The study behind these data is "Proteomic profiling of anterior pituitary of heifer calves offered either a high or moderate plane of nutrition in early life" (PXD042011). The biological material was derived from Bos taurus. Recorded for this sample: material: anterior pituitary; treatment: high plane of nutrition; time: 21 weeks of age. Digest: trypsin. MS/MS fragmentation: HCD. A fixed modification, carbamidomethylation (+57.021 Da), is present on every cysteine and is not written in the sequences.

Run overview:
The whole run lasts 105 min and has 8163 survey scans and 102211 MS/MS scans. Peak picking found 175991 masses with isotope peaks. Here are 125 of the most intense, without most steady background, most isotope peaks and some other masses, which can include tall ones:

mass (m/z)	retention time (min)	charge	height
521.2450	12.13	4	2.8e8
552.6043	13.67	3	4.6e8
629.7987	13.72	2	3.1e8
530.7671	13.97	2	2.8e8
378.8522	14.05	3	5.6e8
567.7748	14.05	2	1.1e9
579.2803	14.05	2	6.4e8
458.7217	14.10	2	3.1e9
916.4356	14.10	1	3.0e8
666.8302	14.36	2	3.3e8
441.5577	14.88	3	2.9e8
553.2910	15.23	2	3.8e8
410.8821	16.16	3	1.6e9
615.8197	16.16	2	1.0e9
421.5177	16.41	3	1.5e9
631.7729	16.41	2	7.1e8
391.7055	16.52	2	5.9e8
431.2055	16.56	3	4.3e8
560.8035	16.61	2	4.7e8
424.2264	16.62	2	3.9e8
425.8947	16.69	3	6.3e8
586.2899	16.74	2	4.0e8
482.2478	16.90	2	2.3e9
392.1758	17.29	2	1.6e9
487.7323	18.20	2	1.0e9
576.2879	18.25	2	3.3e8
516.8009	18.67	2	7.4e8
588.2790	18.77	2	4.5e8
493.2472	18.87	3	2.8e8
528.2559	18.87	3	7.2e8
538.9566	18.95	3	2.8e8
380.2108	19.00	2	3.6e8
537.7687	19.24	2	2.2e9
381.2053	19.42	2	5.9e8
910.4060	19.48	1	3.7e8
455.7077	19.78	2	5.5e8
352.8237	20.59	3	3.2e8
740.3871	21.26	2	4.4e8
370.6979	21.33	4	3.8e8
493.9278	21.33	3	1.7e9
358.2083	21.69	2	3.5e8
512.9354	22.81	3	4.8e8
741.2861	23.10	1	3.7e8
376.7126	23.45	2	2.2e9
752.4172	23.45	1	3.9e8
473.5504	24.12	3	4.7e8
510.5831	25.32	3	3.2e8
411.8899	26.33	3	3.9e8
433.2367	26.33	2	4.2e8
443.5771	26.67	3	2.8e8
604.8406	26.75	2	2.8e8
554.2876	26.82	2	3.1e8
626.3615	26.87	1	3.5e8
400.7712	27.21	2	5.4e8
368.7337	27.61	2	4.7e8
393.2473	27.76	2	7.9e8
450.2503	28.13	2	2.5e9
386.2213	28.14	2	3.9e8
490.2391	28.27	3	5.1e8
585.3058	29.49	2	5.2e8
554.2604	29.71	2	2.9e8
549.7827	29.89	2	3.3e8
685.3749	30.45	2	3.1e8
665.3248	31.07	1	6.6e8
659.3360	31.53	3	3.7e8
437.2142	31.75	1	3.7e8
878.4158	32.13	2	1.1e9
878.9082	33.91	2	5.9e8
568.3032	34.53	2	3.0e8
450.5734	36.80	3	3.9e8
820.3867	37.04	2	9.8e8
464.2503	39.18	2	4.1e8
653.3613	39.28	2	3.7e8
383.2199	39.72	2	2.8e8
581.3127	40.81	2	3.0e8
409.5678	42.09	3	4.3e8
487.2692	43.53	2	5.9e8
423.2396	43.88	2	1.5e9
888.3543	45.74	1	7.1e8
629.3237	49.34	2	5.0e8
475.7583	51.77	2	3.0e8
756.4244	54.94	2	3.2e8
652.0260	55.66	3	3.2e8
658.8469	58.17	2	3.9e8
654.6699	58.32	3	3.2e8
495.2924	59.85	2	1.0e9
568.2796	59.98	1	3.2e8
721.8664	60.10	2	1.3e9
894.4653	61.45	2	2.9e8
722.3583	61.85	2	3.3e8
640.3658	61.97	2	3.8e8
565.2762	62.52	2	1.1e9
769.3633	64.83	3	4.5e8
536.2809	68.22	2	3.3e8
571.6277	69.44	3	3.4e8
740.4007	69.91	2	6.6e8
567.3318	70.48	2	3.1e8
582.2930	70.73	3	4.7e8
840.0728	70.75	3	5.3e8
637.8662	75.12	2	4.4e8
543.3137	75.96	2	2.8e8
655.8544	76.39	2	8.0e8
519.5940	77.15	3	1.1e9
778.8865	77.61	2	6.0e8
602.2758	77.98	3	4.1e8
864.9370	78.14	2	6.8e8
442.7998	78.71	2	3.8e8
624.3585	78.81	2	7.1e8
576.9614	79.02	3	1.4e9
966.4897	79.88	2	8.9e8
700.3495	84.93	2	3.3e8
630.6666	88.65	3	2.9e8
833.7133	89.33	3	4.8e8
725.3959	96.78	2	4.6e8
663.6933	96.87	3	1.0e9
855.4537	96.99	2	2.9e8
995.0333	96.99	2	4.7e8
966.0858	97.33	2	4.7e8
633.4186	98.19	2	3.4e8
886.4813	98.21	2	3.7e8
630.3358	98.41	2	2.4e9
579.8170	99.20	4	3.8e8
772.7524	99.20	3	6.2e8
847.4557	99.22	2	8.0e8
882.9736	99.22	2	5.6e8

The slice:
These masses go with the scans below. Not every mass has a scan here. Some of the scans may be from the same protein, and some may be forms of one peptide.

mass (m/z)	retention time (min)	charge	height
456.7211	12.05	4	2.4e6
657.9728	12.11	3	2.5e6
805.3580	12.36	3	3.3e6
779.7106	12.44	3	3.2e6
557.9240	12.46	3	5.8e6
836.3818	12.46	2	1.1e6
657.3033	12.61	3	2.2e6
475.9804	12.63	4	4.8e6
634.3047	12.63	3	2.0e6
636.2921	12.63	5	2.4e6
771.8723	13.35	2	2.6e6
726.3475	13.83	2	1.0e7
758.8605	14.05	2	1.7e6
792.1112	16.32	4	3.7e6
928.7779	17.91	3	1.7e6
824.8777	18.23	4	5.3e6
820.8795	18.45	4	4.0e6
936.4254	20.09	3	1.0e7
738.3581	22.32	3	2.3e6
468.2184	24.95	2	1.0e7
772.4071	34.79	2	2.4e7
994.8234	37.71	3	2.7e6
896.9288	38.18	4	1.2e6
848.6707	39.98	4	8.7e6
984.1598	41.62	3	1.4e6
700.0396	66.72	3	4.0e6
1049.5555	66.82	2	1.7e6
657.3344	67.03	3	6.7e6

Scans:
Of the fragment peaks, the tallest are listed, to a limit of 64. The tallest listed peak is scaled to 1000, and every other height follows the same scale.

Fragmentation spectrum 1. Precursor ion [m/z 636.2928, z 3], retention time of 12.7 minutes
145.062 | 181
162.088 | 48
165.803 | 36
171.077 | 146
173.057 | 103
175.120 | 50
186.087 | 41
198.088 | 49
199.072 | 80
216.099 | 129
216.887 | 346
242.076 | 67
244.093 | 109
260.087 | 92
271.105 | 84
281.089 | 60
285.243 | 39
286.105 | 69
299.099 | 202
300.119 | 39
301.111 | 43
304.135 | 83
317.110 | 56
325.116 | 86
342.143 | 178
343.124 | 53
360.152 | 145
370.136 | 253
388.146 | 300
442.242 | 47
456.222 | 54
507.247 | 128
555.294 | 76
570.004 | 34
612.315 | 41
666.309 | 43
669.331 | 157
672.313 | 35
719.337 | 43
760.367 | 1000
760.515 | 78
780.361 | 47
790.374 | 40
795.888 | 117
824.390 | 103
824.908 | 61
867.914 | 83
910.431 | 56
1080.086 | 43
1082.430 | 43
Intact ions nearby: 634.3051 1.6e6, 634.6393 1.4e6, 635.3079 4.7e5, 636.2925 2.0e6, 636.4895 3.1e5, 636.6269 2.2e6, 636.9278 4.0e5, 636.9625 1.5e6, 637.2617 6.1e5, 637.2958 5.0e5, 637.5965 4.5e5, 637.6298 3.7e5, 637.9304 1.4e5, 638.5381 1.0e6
Rank 1: GDSGAP[Oxidation]GERGPP[Oxidation]GAGGP[Oxidation]P[Oxidation]GPR
Match probability: 0.60
Could also be: something unlisted (0.40)
Protein: Collagen alpha-1(III) chain (COL3A1, P04258), if the peptide is right
Peak identities:
y16^2 760.367
b5 388.146
b5-H2O 370.136
b4-H2O 299.099
a2 145.062
y7 669.331
P[Oxidation]G internal 171.077
a5 360.152
SGA internal 216.099
y17^2 795.888
y18^2 824.390
b2 173.057
b3 260.087
y19^2 867.914
y5 555.294
b3-H2O 242.076
y10 910.431
b4 317.110
P[Oxidation]GER internal 456.222
y1 175.120
SGA-H2O internal 198.088
y9-NH3 780.361
y4 442.242
y6 612.315
GAG internal 186.087
P[Oxidation]GE internal 300.119

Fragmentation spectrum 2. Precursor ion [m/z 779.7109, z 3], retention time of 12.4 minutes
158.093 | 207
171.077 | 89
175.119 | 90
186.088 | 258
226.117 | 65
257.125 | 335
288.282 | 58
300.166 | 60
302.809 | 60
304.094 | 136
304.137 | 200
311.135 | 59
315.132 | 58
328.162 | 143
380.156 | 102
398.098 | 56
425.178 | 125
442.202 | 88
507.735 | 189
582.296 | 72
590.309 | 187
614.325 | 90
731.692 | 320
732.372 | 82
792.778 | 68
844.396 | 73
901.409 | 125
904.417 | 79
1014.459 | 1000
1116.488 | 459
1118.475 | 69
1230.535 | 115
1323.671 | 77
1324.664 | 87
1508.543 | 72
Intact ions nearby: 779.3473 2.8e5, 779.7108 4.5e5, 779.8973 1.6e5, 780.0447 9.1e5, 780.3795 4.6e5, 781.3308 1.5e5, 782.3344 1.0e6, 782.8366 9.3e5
Rank 1: GSP[Oxidation]GPQGIKGENGKP[Oxidation]GPSGQNGER
Match probability: 0.35
Could also be: something unlisted (0.65)
Protein: Collagen alpha-1(III) chain (COL3A1, P04258), if the peptide is right
Peak identities:
y10 1014.459
y22^3 731.692
y1-NH3 158.093
y10^2 507.735
y9 901.409
y1 175.119
y9-H2O^2 442.202
b14+i 1324.664
b14 1323.671
y8 844.396
NGK internal 300.166
b4 315.132

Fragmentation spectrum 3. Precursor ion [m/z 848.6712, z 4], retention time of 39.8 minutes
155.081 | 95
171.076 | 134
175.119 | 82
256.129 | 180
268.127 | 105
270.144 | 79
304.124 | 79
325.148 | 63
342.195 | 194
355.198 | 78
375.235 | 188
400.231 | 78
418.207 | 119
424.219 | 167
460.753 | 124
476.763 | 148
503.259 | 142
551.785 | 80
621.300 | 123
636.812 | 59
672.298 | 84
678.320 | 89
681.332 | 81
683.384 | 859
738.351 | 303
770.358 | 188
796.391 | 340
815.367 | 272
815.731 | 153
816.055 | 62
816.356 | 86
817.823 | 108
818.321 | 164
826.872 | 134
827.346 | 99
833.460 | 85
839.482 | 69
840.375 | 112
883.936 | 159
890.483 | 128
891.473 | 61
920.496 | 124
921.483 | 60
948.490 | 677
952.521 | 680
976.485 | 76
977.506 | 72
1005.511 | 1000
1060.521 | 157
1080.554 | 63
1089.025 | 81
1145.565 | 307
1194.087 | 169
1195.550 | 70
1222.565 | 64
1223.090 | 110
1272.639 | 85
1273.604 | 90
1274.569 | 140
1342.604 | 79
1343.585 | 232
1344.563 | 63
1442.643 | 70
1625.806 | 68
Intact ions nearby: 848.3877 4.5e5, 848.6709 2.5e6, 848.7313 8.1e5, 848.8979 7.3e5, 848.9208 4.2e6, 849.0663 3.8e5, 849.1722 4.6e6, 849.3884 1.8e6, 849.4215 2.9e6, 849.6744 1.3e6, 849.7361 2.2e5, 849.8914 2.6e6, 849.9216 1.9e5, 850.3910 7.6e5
Rank 1: DGPRGPTGPIGPP[Oxidation]GPAGQP[Oxidation]GDKGESGAP[Oxidation]GVP[Oxidation]GIAGPR
Match probability: 0.40
Could also be: something unlisted (0.60)
Protein: Collagen alpha-1(III) chain (COL3A1, P04258), if the peptide is right
Peak identities:
b11 1005.511
y7 683.384
y10 952.521
b10 948.490
y26^3 796.391
y25^2 1145.565
b8 738.351
y7^2 342.195
GPT internal 256.129
y26^2 1194.087
y19^2 883.936
y23^2 1060.521
y10^2 476.763
b11^2 503.259
P[Oxidation]G internal 171.076
a10 920.496
b9^2 418.207
GPP[Oxidation] internal 268.127
GP internal 155.081
b14 1272.639
y1 175.119
y24^2 1089.025
b7 681.332
b12^2 551.785
P[Oxidation]GV internal 270.144
P[Oxidation]GIA internal 355.198
y4 400.231
y21^2 976.485
y9 839.482
b18 1625.806
GPP[Oxidation]G internal 325.148

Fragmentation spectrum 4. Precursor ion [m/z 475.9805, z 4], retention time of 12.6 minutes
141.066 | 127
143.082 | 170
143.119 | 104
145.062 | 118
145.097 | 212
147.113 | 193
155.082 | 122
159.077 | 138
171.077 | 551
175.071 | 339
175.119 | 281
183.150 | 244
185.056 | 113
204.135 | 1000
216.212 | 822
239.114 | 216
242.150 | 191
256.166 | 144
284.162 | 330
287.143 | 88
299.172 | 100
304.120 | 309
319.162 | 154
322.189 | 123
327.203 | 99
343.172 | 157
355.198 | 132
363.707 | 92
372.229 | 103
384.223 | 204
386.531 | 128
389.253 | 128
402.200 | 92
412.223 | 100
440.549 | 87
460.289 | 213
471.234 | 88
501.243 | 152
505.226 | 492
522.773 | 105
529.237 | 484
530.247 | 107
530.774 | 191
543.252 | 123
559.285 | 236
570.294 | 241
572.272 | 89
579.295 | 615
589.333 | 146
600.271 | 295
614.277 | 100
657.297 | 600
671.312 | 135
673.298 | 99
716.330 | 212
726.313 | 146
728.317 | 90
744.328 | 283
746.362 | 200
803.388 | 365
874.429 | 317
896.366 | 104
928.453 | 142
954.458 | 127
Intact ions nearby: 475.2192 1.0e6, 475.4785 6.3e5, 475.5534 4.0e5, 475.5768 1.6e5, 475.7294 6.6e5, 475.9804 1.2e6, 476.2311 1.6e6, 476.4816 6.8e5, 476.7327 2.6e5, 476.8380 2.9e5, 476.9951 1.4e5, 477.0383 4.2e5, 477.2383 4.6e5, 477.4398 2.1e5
Rank 1: GERGEAGSP[Oxidation]GIAGP[Oxidation]KGEDGK
Match probability: 0.75
Could also be: something unlisted (0.25)
Protein: Collagen alpha-1(III) chain (COL3A1, P04258), if the peptide is right
Peak identities:
y2 204.135
y12^2 579.295
b7 657.297
P[Oxidation]G internal 171.077
y5 505.226
b5 529.237
y8 803.388
P[Oxidation]GI internal 284.162
y9 874.429
b6 600.271
b8 744.328
y12-H2O^2 570.294
a8 716.330
y7 746.362
y1 147.113
P[Oxidation]K internal 242.150
P[Oxidation]G-CO internal 143.082
b3 343.172
y3 319.162
y16^3 501.243
b8-H2O 726.313
a2 159.077
P[Oxidation]GIA internal 355.198
y12^3 386.531
GS internal 145.062
y11^2 522.773
P[Oxidation]GIAG internal 412.223
GP[Oxidation]K internal 299.172
y8^2 402.200

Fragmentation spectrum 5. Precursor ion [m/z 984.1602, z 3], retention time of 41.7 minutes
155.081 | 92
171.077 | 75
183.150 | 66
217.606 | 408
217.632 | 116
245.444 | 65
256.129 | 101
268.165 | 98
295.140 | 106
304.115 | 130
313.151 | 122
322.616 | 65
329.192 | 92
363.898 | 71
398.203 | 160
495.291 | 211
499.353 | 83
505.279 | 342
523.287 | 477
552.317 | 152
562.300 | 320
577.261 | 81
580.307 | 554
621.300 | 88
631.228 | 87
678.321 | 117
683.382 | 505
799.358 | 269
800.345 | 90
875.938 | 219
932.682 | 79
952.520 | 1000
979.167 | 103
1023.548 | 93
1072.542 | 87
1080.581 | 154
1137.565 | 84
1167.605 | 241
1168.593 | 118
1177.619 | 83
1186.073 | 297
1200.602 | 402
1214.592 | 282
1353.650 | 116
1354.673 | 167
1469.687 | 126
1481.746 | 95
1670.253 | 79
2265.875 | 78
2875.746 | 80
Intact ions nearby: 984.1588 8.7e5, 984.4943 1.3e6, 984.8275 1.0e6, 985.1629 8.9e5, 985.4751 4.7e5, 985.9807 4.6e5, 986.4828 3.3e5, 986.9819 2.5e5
Rank 1: GPTGPIGPP[Oxidation]GPAGQPGDKGESGAP[Oxidation]GVP[Oxidation]GIAGPR
Match probability: 0.60
Could also be: something unlisted (0.40)
Protein: Collagen alpha-1(III) chain (COL3A1, P04258), if the peptide is right
Peak identities:
y10 952.520
b7 580.307
y7 683.382
b6 523.287
b14 1200.602
b6-H2O 505.279
b7-H2O 562.300
y26^2 1186.073
y27^2 1214.592
y13 1167.605
y19^2 875.938
a6 495.291
b16 1354.673
PGDK internal 398.203
y12 1080.581
a7 552.317
b17 1469.687
b4 313.151
b4-H2O 295.140
b3 256.129
GPI internal 268.165
y16 1481.746
y11 1023.548
b2 155.081
y3 329.192
b13 1072.542
y25^2 1137.565
P[Oxidation]G internal 171.077

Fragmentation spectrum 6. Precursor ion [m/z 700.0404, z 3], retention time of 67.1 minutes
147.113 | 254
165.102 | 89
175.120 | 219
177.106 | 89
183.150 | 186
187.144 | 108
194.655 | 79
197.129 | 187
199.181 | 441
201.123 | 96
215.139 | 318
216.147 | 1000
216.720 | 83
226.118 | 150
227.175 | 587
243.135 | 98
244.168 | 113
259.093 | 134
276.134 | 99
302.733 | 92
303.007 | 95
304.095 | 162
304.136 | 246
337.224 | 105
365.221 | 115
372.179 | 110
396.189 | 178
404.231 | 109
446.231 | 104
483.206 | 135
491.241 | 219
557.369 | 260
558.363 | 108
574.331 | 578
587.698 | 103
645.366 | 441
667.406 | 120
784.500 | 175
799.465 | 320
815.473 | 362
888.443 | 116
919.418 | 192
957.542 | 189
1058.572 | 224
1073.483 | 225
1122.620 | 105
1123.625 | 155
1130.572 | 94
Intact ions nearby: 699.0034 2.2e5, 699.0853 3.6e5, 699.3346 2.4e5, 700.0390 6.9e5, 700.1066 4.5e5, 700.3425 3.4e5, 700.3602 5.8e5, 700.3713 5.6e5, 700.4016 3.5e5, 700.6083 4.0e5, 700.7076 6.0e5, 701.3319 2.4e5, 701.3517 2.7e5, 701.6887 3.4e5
Rank 1: no peptide assigned

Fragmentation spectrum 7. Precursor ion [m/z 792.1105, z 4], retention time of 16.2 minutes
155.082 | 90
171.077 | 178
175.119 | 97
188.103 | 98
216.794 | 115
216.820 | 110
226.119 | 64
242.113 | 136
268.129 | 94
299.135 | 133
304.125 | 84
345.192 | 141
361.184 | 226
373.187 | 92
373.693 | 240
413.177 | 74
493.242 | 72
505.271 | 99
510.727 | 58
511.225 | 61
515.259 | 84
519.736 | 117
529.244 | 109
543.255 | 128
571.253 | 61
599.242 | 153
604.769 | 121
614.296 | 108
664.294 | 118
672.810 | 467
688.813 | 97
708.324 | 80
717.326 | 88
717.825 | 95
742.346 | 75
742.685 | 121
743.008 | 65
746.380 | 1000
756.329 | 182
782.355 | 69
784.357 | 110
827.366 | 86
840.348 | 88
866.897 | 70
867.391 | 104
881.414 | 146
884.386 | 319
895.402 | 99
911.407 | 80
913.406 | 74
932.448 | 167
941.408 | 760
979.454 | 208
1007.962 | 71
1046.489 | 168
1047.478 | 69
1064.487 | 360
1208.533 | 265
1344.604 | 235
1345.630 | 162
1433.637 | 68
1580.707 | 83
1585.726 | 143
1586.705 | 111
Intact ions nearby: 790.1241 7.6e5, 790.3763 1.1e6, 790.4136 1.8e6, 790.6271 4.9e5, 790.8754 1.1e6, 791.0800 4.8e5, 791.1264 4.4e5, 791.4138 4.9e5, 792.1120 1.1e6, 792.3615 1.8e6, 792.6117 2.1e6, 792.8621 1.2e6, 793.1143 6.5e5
Rank 1: none found

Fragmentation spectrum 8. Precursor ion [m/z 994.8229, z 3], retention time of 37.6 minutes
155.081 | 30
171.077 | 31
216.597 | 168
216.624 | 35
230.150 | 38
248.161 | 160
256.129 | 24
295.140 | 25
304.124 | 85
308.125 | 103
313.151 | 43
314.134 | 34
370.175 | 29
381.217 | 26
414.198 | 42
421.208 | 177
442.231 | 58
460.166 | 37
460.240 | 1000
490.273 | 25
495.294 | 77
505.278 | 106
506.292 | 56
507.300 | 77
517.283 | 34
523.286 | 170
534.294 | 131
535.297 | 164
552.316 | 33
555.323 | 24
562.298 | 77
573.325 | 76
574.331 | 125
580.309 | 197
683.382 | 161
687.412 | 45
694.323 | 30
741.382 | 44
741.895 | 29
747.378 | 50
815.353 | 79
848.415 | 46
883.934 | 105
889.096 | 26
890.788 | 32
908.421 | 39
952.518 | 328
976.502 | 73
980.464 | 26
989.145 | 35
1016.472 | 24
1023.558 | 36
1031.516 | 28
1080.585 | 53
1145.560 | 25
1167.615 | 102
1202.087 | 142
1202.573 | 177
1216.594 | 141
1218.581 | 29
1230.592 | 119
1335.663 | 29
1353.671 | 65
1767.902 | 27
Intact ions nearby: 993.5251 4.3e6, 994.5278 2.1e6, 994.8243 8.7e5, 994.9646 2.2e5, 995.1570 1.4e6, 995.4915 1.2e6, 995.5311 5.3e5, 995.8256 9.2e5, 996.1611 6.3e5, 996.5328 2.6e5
Rank 1: GPTGPIGP[Oxidation]P[Oxidation]GPAGQP[Oxidation]GDKGESGAP[Oxidation]GVP[Oxidation]GIAGPR
Match probability: 0.30
Could also be: something unlisted (0.70)
Protein: Collagen alpha-1(III) chain (COL3A1, P04258), if the peptide is right
Peak identities:
y10 952.518
b7 580.309
b6 523.286
y7 683.382
y26^2 1202.087
b14 1216.594
y27^2 1230.592
b6-H2O 505.278
y19^2 883.934
y13 1167.615
b7-H2O 562.298
a6 495.294
y15 1353.671
y12 1080.585
y16^2 741.382
b4 313.151
P[Oxidation]GDK internal 414.198
b20^2 908.421
y11 1023.558
p-NH3^3 989.145
a7 552.316
b2 155.081
AGQP[Oxidation] internal 370.175
y29^2 1335.663
b12 1031.516
b22^2 980.464
y25^2 1145.560
b4-H2O 295.140
b3 256.129

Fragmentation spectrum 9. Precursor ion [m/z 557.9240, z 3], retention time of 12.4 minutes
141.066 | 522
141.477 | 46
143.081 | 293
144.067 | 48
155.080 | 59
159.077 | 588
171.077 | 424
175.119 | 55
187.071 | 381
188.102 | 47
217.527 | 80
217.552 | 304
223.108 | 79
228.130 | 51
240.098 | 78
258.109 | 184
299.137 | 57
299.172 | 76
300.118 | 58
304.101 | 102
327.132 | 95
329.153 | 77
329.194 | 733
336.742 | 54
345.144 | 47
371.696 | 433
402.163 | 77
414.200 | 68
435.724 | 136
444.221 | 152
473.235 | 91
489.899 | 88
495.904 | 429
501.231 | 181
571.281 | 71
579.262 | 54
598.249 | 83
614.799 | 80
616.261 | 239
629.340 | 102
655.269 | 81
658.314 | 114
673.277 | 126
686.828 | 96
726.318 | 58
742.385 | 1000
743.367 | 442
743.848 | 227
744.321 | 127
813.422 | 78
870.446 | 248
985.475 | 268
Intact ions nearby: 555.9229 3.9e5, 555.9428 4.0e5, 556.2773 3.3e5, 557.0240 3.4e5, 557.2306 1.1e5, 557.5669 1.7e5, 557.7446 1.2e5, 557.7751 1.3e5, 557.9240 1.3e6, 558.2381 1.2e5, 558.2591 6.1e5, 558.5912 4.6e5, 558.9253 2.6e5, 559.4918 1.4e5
Rank 1: GEP[Oxidation]GSSGVDGAP[Oxidation]GKDGPR
Match probability: 0.90
Protein: Collagen alpha-1(III) chain (COL3A1, P04258)
Peak identities:
y7 742.385
y3 329.194
a2 159.077
y7^2 371.696
y16^3 495.904
P[Oxidation]G internal 171.077
b2 187.071
P[Oxidation]G-CO internal 143.081
y10 985.475
y9 870.446
P[Oxidation]GS internal 258.109
P[Oxidation]GSSGV internal 501.231
y4 444.221
y9^2 435.724
y14^2 658.314
y6 629.340
y15^2 686.828
y13^2 614.799
P[Oxidation]GS-H2O internal 240.098
y8 813.422
P[Oxidation]GSSG internal 402.163
P[Oxidation]GK internal 299.172
y12^2 571.281
P[Oxidation]GKD internal 414.200
GP internal 155.080
b3 300.118
GAP[Oxidation]G internal 299.137
y1 175.119

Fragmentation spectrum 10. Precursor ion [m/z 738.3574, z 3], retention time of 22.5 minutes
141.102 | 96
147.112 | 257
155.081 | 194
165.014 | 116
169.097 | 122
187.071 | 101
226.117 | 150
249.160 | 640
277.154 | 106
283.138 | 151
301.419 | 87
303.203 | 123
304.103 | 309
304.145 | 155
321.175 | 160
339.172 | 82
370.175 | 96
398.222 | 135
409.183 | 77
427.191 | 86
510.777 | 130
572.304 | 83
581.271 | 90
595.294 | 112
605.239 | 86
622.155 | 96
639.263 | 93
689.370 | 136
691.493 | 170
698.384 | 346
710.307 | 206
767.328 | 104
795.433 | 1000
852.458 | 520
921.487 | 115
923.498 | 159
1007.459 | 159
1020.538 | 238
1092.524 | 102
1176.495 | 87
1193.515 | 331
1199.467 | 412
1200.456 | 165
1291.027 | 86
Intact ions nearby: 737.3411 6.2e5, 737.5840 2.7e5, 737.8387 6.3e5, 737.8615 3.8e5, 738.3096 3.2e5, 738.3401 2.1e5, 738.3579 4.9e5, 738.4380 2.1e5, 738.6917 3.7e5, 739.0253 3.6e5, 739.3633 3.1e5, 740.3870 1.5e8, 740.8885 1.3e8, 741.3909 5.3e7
Rank 1: GEGGPP[Oxidation]GAAGPAGGSGPAGPP[Oxidation]GPQGVK
Match probability: 0.35
Could also be: something unlisted (0.65)
Protein: Collagen alpha-1(III) chain (COL3A1, P04258), if the peptide is right
Peak identities:
y8 795.433
y9 852.458
y7 698.384
b16 1193.515
y1 147.112
y11 1020.538
b9 710.307
GP internal 155.081
y10 923.498
GPQ internal 283.138
PQ internal 226.117
y8^2 398.222
y11^2 510.777
y3 303.203
PA internal 169.097
b10 767.328
b2 187.071
PA-CO internal 141.102
b8 639.263
PAGGSG internal 427.191

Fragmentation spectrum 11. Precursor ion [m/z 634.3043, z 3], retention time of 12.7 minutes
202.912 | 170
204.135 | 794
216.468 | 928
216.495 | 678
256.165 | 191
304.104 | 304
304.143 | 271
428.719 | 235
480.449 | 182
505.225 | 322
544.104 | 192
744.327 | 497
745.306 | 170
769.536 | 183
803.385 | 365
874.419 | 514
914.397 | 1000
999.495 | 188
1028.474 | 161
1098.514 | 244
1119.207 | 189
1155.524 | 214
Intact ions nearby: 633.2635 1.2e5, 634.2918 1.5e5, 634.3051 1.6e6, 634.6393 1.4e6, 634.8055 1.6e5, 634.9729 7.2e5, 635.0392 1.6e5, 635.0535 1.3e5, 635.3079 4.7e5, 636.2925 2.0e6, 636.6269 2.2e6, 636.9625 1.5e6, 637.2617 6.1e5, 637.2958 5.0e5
Rank 1: GERGEAGSP[Oxidation]GIAGP[Oxidation]KGEDGK
Match probability: 0.40
Could also be: something unlisted (0.60)
Protein: Collagen alpha-1(III) chain (COL3A1, P04258), if the peptide is right
Peak identities:
b10 914.397
y2 204.135
y9 874.419
b8 744.327
y8 803.385
y5 505.225
b12 1098.514
y9-H2O^2 428.719
b13 1155.524

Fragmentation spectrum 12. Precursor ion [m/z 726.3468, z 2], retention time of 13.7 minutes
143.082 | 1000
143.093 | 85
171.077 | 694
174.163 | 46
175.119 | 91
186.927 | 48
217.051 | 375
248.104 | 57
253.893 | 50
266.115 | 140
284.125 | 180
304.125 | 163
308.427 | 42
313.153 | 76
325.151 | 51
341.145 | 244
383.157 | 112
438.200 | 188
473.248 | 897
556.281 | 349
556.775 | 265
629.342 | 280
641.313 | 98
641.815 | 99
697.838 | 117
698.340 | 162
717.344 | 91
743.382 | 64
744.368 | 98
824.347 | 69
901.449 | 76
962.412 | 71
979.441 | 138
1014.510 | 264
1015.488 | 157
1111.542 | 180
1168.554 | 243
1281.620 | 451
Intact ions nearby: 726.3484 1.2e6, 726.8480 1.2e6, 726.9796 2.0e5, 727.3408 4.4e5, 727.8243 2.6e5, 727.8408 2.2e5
Rank 1: GP[Oxidation]P[Oxidation]GPP[Oxidation]GTNGVP[Oxidation]GQR
Match probability: 0.75
Could also be: something unlisted (0.25)
Protein: Collagen alpha-1(III) chain (COL3A1, P04258), if the peptide is right
Peak identities:
a2 143.082
y4 473.248
b2 171.077
y13 1281.620
y11^2 556.281
y6 629.342
b4 341.145
b5 438.200
b3 284.125
y11 1111.542
y14^2+i 698.340
b3-H2O 266.115
b11 979.441
y14^2 697.838
y13^2+i 641.815
y13^2 641.313
y1 175.119
p-H2O^2 717.344
a4 313.153
y9 901.449
y7 743.382
GPP[Oxidation]G internal 325.151

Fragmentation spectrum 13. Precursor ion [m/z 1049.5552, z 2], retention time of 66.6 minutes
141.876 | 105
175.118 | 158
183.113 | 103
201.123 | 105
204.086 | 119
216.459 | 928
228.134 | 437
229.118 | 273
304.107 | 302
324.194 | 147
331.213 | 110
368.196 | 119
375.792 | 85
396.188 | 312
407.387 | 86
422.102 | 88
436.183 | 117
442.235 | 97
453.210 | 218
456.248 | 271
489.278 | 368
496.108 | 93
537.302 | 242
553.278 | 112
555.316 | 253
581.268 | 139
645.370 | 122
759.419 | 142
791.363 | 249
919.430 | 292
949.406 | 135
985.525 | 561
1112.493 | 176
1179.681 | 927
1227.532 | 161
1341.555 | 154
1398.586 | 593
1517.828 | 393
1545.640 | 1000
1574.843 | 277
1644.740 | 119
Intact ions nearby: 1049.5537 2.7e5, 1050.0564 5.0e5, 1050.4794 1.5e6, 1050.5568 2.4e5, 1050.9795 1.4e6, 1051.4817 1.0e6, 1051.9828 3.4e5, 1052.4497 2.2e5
Rank 1: GAP[Oxidation]GPQGPP[Oxidation]GAPGPLGIAGLTGAR
Match probability: 0.35
Could also be: something unlisted (0.65)
Protein: Collagen alpha-1(III) chain (COL3A1, P04258), if the peptide is right
Peak identities:
y13 1179.681
y22^2 985.525
y17 1517.828
b5 396.188
b11 919.430
y18 1574.843
b9 791.363
P[Oxidation]GPQG internal 453.210
y1 175.118
y17^2 759.419
b7 581.268
y7 645.370

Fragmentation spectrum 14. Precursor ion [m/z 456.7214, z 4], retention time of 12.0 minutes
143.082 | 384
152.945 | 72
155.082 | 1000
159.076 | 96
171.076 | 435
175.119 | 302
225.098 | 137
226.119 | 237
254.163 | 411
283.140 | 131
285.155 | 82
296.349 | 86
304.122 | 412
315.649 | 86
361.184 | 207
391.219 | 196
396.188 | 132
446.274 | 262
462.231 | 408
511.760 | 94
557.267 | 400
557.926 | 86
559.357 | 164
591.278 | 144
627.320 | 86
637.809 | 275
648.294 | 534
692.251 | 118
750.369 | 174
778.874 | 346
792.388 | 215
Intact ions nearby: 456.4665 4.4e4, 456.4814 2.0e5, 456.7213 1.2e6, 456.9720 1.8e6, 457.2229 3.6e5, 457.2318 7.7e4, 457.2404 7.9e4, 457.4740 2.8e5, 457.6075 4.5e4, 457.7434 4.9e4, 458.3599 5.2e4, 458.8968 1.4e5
Rank 1: GPP[Oxidation]GPQGP[Oxidation]RGDKGETGER
Match probability: 0.65
Could also be: something unlisted (0.35)
Protein: Collagen alpha-1(III) chain (COL3A1, P04258), if the peptide is right
Peak identities:
b2 155.082
y6 648.294
P[Oxidation]G internal 171.076
y4 462.231
y16^3 557.267
P[Oxidation]G-CO internal 143.082
y15^2 778.874
y1 175.119
y12^2 637.809
PQ internal 226.119
y3 361.184
y14^2 750.369
y5 591.278
P[Oxidation]GPQ internal 396.188
GPQ internal 283.140
TG internal 159.076
P[Oxidation]RGDKG internal 627.320
y6-H2O^2 315.649

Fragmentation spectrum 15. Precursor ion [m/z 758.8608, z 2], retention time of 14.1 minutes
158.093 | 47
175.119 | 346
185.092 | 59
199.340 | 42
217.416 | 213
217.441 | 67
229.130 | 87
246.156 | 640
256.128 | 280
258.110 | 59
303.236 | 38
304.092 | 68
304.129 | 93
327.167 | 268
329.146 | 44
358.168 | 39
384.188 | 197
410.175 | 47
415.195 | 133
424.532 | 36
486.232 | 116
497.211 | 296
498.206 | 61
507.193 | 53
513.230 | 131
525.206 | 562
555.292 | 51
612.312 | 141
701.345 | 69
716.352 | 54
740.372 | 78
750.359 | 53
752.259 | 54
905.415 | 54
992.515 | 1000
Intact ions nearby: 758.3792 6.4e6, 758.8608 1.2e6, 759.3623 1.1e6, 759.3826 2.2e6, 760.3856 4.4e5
Rank 1: DGASGHP[Oxidation]GPIGP[Oxidation]P[Oxidation]GPR
Match probability: 0.15
Could also be: DGASGHP[Oxidation]GPIGPP[Oxidation]GP[Oxidation]R (0.15); something unlisted (0.70)
Protein: Collagen alpha-1(III) chain (COL3A1, P04258), if the peptide is right
Peak identities (first sequence):
y10 992.515
b6 525.206
y1 175.119
a6 497.211
y6 612.312
y15^2 701.345
b10 905.415
p-NH3^2 750.359
b6-H2O 507.193
y5 555.292
y1-NH3 158.093

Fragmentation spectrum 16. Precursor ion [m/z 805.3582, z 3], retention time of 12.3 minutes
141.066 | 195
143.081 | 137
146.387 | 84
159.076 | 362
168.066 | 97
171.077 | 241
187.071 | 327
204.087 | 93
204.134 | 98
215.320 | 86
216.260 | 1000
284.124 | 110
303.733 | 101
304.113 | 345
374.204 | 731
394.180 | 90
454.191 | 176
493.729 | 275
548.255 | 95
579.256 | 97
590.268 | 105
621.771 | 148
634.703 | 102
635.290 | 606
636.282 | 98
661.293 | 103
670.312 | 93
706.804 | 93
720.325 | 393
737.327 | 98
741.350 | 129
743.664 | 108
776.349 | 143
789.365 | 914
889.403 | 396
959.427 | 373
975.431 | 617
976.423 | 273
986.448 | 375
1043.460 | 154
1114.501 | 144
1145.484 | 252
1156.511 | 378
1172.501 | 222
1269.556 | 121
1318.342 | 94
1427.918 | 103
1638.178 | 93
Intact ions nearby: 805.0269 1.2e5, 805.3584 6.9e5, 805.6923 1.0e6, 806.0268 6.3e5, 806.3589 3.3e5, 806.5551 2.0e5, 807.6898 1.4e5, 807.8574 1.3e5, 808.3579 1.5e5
Rank 1: GEP[Oxidation]GPQGHAGAP[Oxidation]GP[Oxidation]P[Oxidation]GPP[Oxidation]GSNGSP[Oxidation]GGK
Match probability: 0.30
Could also be: GEPGP[Oxidation]QGHAGAP[Oxidation]GP[Oxidation]P[Oxidation]GPP[Oxidation]GSNGSP[Oxidation]GGK (0.05); something unlisted (0.65)
Protein: a variant or close relative of Collagen alpha-1(III) chain (COL3A1, P04258), if the peptide is right
Peak identities (first sequence):
y4 374.204
b11 975.431
y14^2 635.290
y10 889.403
y16^2 720.325
y13 1156.511
y11 986.448
a2 159.076
b2 187.071
y11^2 493.729
b13 1145.484
P[Oxidation]G internal 171.077
b5 454.191
y12 1043.460
y25^2 1114.501
y9 776.349
P[Oxidation]G-CO internal 143.081
y14 1269.556
P[Oxidation]GP[Oxidation] internal 284.124
P[Oxidation]GPQGH internal 590.268
y2 204.134
PQGHAG internal 548.255
QGHA internal 394.180

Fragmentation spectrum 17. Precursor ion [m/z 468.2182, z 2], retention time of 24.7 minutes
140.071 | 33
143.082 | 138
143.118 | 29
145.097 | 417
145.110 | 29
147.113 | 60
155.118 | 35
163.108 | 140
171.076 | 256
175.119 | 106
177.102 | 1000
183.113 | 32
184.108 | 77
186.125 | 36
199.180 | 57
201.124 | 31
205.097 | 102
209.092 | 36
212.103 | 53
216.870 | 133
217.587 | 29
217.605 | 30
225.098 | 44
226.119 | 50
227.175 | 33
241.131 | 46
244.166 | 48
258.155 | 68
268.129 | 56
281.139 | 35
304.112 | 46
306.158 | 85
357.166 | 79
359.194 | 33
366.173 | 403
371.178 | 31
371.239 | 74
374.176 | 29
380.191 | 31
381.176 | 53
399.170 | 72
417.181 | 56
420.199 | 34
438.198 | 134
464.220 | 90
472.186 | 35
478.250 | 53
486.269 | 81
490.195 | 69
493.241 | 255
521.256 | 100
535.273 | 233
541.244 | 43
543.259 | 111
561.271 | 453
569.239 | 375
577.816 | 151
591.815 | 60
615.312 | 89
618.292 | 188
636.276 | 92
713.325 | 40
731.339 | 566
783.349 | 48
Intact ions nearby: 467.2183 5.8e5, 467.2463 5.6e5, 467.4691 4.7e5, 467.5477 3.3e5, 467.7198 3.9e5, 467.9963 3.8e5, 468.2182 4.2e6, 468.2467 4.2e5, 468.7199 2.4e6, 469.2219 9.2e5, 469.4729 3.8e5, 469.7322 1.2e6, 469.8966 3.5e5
Rank 1: GFP[Oxidation]GPP[Oxidation]GM[Oxidation]K
Match probability: 0.75
Could also be: something unlisted (0.25)
Protein: Collagen alpha-1(III) chain (COL3A1, P04258), if the peptide is right
Peak identities:
a2 177.102
y7 731.339
y5 561.271
y7^2 366.173
y6 618.292
P[Oxidation]GPP[Oxidation]G internal 438.198
b2 205.097
y4 464.220
y1 147.113
P[Oxidation]GP internal 268.129
P[Oxidation]GPP[Oxidation] internal 381.176
y5^2 281.139

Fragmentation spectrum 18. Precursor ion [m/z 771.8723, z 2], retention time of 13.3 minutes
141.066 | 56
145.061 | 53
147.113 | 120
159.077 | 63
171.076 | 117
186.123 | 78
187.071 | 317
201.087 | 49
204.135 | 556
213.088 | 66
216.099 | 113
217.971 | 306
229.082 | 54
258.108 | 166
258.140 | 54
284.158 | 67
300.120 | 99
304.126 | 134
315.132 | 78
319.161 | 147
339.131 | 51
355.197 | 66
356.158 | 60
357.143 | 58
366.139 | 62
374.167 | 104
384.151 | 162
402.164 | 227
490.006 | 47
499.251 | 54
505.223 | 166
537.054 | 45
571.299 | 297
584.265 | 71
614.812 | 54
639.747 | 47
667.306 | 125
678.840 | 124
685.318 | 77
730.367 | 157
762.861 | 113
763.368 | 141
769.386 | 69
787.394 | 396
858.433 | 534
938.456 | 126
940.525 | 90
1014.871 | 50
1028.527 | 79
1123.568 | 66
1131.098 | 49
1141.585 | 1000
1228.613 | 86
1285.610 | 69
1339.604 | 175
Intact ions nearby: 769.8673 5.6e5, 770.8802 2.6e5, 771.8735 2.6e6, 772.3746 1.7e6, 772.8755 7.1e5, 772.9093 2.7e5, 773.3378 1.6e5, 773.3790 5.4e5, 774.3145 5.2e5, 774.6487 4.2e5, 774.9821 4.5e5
Rank 1: GEAGSP[Oxidation]GIAGPKGEDGK
Match probability: 0.90
Protein: Collagen alpha-1(III) chain (COL3A1, P04258)
Peak identities:
y12 1141.585
y2 204.135
y9 858.433
y8 787.394
b2 187.071
y12^2 571.299
b5 402.164
b15 1339.604
b3 258.108
y5 505.223
b5-H2O 384.151
y7 730.367
y3 319.161
p-NH3^2 763.368
b8-H2O 667.306
y15^2 678.840
y1 147.113
P[Oxidation]G internal 171.076
p-H2O^2 762.861
AGS internal 216.099
a5 374.167
y13 1228.613
y11 1028.527
b4 315.132
y2-H2O 186.123
b8 685.318
PKGEDG internal 584.265
y8-H2O 769.386
P[Oxidation]GI internal 284.158
y12-H2O 1123.568
P[Oxidation]GIA internal 355.197
a2 159.077
y13^2 614.812
GS internal 145.061
EA internal 201.087

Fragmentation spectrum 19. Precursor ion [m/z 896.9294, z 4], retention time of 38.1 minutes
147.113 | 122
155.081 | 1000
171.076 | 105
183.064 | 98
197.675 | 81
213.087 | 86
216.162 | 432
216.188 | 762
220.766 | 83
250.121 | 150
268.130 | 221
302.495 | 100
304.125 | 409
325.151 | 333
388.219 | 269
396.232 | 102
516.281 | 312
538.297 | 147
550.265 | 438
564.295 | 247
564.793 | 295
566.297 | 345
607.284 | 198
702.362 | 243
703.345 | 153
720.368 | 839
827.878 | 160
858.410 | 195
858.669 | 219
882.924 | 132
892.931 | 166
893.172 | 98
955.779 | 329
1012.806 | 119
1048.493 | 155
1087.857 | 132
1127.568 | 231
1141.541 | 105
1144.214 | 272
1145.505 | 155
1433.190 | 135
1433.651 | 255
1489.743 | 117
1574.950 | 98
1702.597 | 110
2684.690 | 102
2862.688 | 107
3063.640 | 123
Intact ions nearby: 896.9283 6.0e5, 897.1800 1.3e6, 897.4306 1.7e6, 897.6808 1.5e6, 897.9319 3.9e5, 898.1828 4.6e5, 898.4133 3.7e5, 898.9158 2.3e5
Rank 1: GPP[Oxidation]GPQGLP[Oxidation]GLAGTAGEP[Oxidation]GRDGNPGSDGLP[Oxidation]GRDGAP[Oxidation]GAK
Match probability: 0.20
Could also be: GPP[Oxidation]GPQGLP[Oxidation]GLAGTAGEPGRDGNP[Oxidation]GSDGLP[Oxidation]GRDGAP[Oxidation]GAK (0.15); something unlisted (0.65)
Protein: Collagen alpha-1(III) chain (COL3A1, P04258), if the peptide is right
Peak identities (first sequence):
b2 155.081
b8 720.368
b6 550.265
P[Oxidation]GPQGL internal 566.297
b4 325.151
y31^3 955.779
y6 516.281
y12^2+i 564.793
y37^3 1144.214
y4 388.219
y12^2 564.295
b8-H2O 702.362
y12 1127.568
b3 268.130
b7 607.284
y37^4 858.410
y22^2 1048.493
b8-NH3 703.345
b3-H2O 250.121
y31^2 1433.190
y1 147.113
b17 1489.743
P[Oxidation]G internal 171.076
y24^2 1141.541

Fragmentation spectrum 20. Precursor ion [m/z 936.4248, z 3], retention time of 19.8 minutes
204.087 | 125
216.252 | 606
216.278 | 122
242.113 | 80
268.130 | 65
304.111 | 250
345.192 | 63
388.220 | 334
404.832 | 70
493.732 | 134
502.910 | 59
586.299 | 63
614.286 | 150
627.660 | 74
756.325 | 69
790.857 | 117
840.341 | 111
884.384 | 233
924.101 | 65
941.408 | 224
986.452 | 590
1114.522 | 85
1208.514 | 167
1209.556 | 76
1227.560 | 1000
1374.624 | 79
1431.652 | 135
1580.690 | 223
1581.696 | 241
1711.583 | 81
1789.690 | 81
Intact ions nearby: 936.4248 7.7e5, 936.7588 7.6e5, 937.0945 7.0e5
Rank 1: GGP[Oxidation]GERGEQGPP[Oxidation]GPAGFP[Oxidation]GAP[Oxidation]GQNGEP[Oxidation]GAK
Match probability: 0.35
Could also be: something unlisted (0.65)
Protein: Collagen alpha-1(III) chain (COL3A1, P04258), if the peptide is right
Peak identities:
y13 1227.560
y10 986.452
y4 388.220
b17+i 1581.696
b9 884.384
b10 941.408
b17 1580.690
b13 1208.514
y13^2 614.286
y15 1431.652
y10^2 493.732
b17^2 790.857
y12 1114.522
P[Oxidation]GA internal 242.113
y14 1374.624
y13-H2O 1209.556
b8 756.325
GPP[Oxidation] internal 268.130

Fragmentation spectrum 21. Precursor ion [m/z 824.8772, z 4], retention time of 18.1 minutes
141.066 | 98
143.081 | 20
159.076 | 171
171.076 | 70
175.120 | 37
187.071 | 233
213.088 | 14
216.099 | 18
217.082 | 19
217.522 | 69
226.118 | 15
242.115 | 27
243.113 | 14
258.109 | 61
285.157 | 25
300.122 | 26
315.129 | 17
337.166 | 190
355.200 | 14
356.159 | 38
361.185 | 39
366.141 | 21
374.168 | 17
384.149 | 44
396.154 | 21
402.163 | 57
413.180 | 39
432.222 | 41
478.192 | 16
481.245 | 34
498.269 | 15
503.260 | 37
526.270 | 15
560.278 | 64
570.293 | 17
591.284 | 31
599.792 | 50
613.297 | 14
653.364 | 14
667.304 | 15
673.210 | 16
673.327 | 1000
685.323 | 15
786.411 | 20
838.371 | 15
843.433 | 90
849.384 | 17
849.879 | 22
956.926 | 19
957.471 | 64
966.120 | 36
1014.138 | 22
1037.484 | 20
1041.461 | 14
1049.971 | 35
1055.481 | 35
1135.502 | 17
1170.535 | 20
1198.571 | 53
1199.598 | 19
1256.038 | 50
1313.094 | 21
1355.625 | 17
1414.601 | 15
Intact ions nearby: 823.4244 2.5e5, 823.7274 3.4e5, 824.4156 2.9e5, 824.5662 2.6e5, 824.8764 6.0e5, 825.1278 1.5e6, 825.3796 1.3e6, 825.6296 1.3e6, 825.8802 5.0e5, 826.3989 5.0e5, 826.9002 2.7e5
Rank 1: GEAGSP[Oxidation]GIAGP[Oxidation]KGEDGKDGSP[Oxidation]GEP[Oxidation]GANGLP[Oxidation]GAAGER
Match probability: 0.40
Could also be: something unlisted (0.60)
Protein: Collagen alpha-1(III) chain (COL3A1, P04258), if the peptide is right
Peak identities:
y7 673.327
b2 187.071
y7^2 337.166
a2 159.076
y9 843.433
P[Oxidation]G internal 171.076
y10 957.471
y6 560.278
b3 258.109
b5 402.163
y13 1198.571
b28^2 1256.038
y13^2 599.792
b5-H2O 384.149
y4 432.222
P[Oxidation]GANG internal 413.180
y3 361.185
P[Oxidation]GAN internal 356.159
y5 503.260
y1 175.120
b23^2 1049.971
y13-NH3^2 591.284
AGP[Oxidation] internal 242.115
P[Oxidation]GE internal 300.122
NGL internal 285.157
b26^2 1170.535
AA internal 143.081
y34^3 1037.484
y8 786.411
b21^2 956.926
AGS internal 216.099
a5 374.168
b4 315.129
b15 1355.625
b8 685.323
b8-H2O 667.304
P[Oxidation]GIA internal 355.200
b35^3 1041.461

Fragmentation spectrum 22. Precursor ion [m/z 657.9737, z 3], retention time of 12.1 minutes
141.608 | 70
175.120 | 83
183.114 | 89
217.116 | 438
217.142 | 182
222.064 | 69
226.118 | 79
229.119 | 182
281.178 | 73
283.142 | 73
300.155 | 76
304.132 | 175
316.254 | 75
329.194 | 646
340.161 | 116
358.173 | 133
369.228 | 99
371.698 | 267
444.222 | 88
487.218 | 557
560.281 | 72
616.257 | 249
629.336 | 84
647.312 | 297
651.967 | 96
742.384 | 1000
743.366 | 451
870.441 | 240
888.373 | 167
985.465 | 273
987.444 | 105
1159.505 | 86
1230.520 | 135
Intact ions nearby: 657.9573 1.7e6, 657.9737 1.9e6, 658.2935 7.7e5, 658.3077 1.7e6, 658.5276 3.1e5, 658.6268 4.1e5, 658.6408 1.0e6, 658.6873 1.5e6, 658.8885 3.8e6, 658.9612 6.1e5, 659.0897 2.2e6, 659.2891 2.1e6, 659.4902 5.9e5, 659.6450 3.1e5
Compared with scan 9, the neutral mass is about 300.15 Da heavier. Recurring here: scan 9's y1, y3, y4, y6, y7, y7^2, y9 and y10. Moved by the same mass: scan 9's b2 to 487.218 (b5 here).
Rank 1: GDKGEP[Oxidation]GSSGVDGAP[Oxidation]GKDGPR
Match probability: 0.70
Could also be: something unlisted (0.30)
Protein: Collagen alpha-1(III) chain (COL3A1, P04258), if the peptide is right
Peak identities:
y7 742.384
y3 329.194
b5 487.218
y10 985.465
y7^2 371.698
y9 870.441
b10 888.373
b14 1230.520
b4 358.173
b4-H2O 340.161
b11 987.444
p-H2O^3 651.967
y4 444.222
b13 1159.505
y6 629.336
y1 175.120
b3-H2O 283.142

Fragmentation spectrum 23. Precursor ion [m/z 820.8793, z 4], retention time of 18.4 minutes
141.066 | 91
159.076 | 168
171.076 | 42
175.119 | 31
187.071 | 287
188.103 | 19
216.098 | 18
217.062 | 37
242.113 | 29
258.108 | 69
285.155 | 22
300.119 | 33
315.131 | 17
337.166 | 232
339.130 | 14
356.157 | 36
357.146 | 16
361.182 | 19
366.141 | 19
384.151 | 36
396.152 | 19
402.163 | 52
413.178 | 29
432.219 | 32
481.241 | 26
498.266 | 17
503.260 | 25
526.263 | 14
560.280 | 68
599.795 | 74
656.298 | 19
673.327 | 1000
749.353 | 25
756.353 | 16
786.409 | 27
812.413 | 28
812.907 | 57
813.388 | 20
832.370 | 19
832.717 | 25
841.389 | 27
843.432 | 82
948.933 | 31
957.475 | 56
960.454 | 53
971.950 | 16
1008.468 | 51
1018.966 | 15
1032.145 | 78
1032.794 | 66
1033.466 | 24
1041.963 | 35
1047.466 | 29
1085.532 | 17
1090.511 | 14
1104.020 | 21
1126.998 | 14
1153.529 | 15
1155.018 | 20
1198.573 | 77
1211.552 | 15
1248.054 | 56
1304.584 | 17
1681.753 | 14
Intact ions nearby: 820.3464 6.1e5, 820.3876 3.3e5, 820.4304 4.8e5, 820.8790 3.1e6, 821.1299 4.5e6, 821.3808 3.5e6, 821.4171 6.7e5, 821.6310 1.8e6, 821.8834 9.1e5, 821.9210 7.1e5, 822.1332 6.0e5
Relative to scan 18, this peptide measures about 1737.76 Da heavier. Shared peaks include scan 18's b2, b3, b4 and b5.
Rank 1: GEAGSP[Oxidation]GIAGPKGEDGKDGSP[Oxidation]GEP[Oxidation]GANGLP[Oxidation]GAAGER
Match probability: 0.70
Could also be: something unlisted (0.30)
Protein: Collagen alpha-1(III) chain (COL3A1, P04258), if the peptide is right
Peak identities:
y7 673.327
b2 187.071
y7^2 337.166
a2 159.076
y9 843.432
y34^3 1032.145
y13 1198.573
y13^2 599.795
b3 258.108
y6 560.280
b28^2 1248.054
y10 957.475
y31^3 960.454
b5 402.163
y33^3 1008.468
P[Oxidation]G internal 171.076
b5-H2O 384.151
P[Oxidation]GAN internal 356.157
b23^2 1041.963
P[Oxidation]GE internal 300.119
y4 432.219
y1 175.119
b21^2 948.933
P[Oxidation]GANG internal 413.178
P[Oxidation]GA internal 242.113
y8 786.409
y16^2 749.353
y5 503.260
NGL internal 285.155
b28^3 832.370
y3 361.182
y7-NH3 656.298
AGS internal 216.098
b29^2 1304.584
y12 1085.532
b4 315.131
b9 756.353
b25^2 1126.998
P[Oxidation]GANGL internal 526.263

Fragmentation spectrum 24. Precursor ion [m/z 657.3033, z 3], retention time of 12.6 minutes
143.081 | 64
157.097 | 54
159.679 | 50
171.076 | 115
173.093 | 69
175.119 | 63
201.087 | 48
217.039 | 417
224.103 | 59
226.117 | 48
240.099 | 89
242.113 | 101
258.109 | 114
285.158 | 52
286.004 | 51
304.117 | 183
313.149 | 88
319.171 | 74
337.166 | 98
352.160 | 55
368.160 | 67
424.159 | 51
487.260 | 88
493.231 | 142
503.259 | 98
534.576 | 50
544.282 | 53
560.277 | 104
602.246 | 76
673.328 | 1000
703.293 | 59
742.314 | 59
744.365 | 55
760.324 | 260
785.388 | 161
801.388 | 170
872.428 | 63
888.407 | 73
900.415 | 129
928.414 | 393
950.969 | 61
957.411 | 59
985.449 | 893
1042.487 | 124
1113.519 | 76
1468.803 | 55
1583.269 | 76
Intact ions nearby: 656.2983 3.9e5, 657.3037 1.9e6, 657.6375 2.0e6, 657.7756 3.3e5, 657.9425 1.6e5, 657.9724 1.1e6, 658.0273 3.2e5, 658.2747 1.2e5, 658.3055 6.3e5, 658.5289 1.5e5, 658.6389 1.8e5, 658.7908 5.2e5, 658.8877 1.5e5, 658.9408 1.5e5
Rank 1: SGDRGETGPAGPSGAP[Oxidation]GP[Oxidation]AGSR
Match probability: 0.75
Could also be: something unlisted (0.25)
Protein: Collagen alpha-1(III) chain (COL3A1, P04258), if the peptide is right
Peak identities:
y7 673.328
b11 985.449
b10 928.414
b8 760.324
y9 801.388
y11^2 493.231
a10 900.415
y12 1042.487
P[Oxidation]G internal 171.076
y6 560.277
GPS internal 242.113
y5 503.259
y7^2 337.166
AGPS internal 313.149
b6 602.246
y13 1113.519
y3 319.171
y10 888.407
P[Oxidation]G-CO internal 143.081
y1 175.119
GPS-H2O internal 224.103
b7 703.293
b8-H2O 742.314
y8 744.365
b7^2 352.160
GPA internal 226.117

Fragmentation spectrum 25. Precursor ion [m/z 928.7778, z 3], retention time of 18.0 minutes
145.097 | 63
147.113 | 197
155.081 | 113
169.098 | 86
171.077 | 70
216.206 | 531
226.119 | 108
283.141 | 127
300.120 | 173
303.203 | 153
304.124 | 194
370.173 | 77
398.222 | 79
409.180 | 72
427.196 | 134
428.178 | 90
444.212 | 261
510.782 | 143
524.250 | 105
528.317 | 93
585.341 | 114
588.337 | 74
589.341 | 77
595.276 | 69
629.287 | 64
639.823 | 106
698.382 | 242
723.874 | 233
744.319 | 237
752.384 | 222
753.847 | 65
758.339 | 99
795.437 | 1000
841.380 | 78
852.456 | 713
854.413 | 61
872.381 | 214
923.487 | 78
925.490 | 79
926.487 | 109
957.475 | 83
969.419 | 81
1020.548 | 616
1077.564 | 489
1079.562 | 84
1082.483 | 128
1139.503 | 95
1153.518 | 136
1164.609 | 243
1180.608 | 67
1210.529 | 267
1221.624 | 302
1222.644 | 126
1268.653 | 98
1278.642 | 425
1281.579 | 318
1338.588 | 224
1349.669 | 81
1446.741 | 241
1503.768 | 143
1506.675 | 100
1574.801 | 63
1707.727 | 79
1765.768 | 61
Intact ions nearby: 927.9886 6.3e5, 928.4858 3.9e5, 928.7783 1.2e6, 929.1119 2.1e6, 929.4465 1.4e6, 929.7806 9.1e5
Rank 1: GAP[Oxidation]GEKGEGGP[Oxidation]P[Oxidation]GAAGPAGGSGPAGPP[Oxidation]GPQGVK
Match probability: 0.40
Could also be: something unlisted (0.60)
Protein: Collagen alpha-1(III) chain (COL3A1, P04258), if the peptide is right
Peak identities:
y8 795.437
y9 852.456
y11 1020.548
y12 1077.564
y15 1278.642
b15 1281.579
y14 1221.624
b14 1210.529
EKGE internal 444.212
y13 1164.609
y7 698.382
y17 1446.741
y17^2 723.874
b16 1338.588
y18^2 752.384
y1 147.113
P[Oxidation]GE internal 300.120
y3 303.203
y11^2 510.782
y18 1503.768
PAGGSG internal 427.196
b12 1082.483
GPQ internal 283.141
y6 585.341
GP internal 155.081
PQ internal 226.119
y15^2 639.823
b18 1506.675
b13 1139.503
y5 528.317
b5 428.178
PA internal 169.098
b11 969.419
y16 1349.669
y8^2 398.222
b21 1707.727
y10 923.487
P[Oxidation]GAAG internal 370.173
P[Oxidation]G internal 171.077
b7-H2O 595.276
b18^2 753.847
y19 1574.801

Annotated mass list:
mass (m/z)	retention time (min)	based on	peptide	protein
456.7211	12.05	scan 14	GPP[Oxidation]GPQGP[Oxidation]RGDKGETGER (uncertain)	COL3A1, if the peptide is right
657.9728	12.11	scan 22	GDKGEP[Oxidation]GSSGVDGAP[Oxidation]GKDGPR (uncertain)	COL3A1, if the peptide is right
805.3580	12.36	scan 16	GEP[Oxidation]GPQGHAGAP[Oxidation]GP[Oxidation]P[Oxidation]GPP[Oxidation]GSNGSP[Oxidation]GGK (only a guess)	a variant or close relative of COL3A1, if the peptide is right
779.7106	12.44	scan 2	GSP[Oxidation]GPQGIKGENGKP[Oxidation]GPSGQNGER (only a guess)	COL3A1, if the peptide is right
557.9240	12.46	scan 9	GEP[Oxidation]GSSGVDGAP[Oxidation]GKDGPR	COL3A1
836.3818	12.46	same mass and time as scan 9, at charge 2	GEP[Oxidation]GSSGVDGAP[Oxidation]GKDGPR	COL3A1
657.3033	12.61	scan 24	SGDRGETGPAGPSGAP[Oxidation]GP[Oxidation]AGSR (uncertain)	COL3A1, if the peptide is right
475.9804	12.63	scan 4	GERGEAGSP[Oxidation]GIAGP[Oxidation]KGEDGK (uncertain)	COL3A1, if the peptide is right
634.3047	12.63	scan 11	GERGEAGSP[Oxidation]GIAGP[Oxidation]KGEDGK (only a guess)	COL3A1, if the peptide is right
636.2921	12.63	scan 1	GDSGAP[Oxidation]GERGPP[Oxidation]GAGGP[Oxidation]P[Oxidation]GPR (uncertain)	COL3A1, if the peptide is right
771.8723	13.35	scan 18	GEAGSP[Oxidation]GIAGPKGEDGK	COL3A1
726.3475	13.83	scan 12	GP[Oxidation]P[Oxidation]GPP[Oxidation]GTNGVP[Oxidation]GQR (uncertain)	COL3A1, if the peptide is right
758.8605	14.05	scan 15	DGASGHP[Oxidation]GPIGP[Oxidation]P[Oxidation]GPR (only a guess)	COL3A1, if the peptide is right
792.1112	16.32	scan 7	not assigned	-
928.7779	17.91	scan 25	GAP[Oxidation]GEKGEGGP[Oxidation]P[Oxidation]GAAGPAGGSGPAGPP[Oxidation]GPQGVK (only a guess)	COL3A1, if the peptide is right
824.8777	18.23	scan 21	GEAGSP[Oxidation]GIAGP[Oxidation]KGEDGKDGSP[Oxidation]GEP[Oxidation]GANGLP[Oxidation]GAAGER (only a guess)	COL3A1, if the peptide is right
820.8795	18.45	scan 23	GEAGSP[Oxidation]GIAGPKGEDGKDGSP[Oxidation]GEP[Oxidation]GANGLP[Oxidation]GAAGER (uncertain)	COL3A1, if the peptide is right
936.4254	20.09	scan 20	GGP[Oxidation]GERGEQGPP[Oxidation]GPAGFP[Oxidation]GAP[Oxidation]GQNGEP[Oxidation]GAK (only a guess)	COL3A1, if the peptide is right
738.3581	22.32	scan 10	GEGGPP[Oxidation]GAAGPAGGSGPAGPP[Oxidation]GPQGVK (only a guess)	COL3A1, if the peptide is right
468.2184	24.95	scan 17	GFP[Oxidation]GPP[Oxidation]GM[Oxidation]K (uncertain)	COL3A1, if the peptide is right
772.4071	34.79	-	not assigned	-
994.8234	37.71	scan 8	GPTGPIGP[Oxidation]P[Oxidation]GPAGQP[Oxidation]GDKGESGAP[Oxidation]GVP[Oxidation]GIAGPR (only a guess)	COL3A1, if the peptide is right
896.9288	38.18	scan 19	GPP[Oxidation]GPQGLP[Oxidation]GLAGTAGEP[Oxidation]GRDGNPGSDGLP[Oxidation]GRDGAP[Oxidation]GAK (only a guess)	COL3A1, if the peptide is right
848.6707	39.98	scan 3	DGPRGPTGPIGPP[Oxidation]GPAGQP[Oxidation]GDKGESGAP[Oxidation]GVP[Oxidation]GIAGPR (only a guess)	COL3A1, if the peptide is right
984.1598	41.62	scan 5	GPTGPIGPP[Oxidation]GPAGQPGDKGESGAP[Oxidation]GVP[Oxidation]GIAGPR (uncertain)	COL3A1, if the peptide is right
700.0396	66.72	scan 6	not assigned	-
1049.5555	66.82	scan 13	GAP[Oxidation]GPQGPP[Oxidation]GAPGPLGIAGLTGAR (only a guess)	COL3A1, if the peptide is right
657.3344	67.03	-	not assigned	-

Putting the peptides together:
- Scans 9 and 18: 2 peptides of Collagen alpha-1(III) chain (COL3A1, P04258). These scans cover residues 294-310 and 588-605 of its 1049 residues. Scans 1, 2, 3, 4, 5, 8, 10, 11, 12, 13, 14, 15, 16, 17, 19, 20, 21, 22, 23, 24 and 25 may belong here too.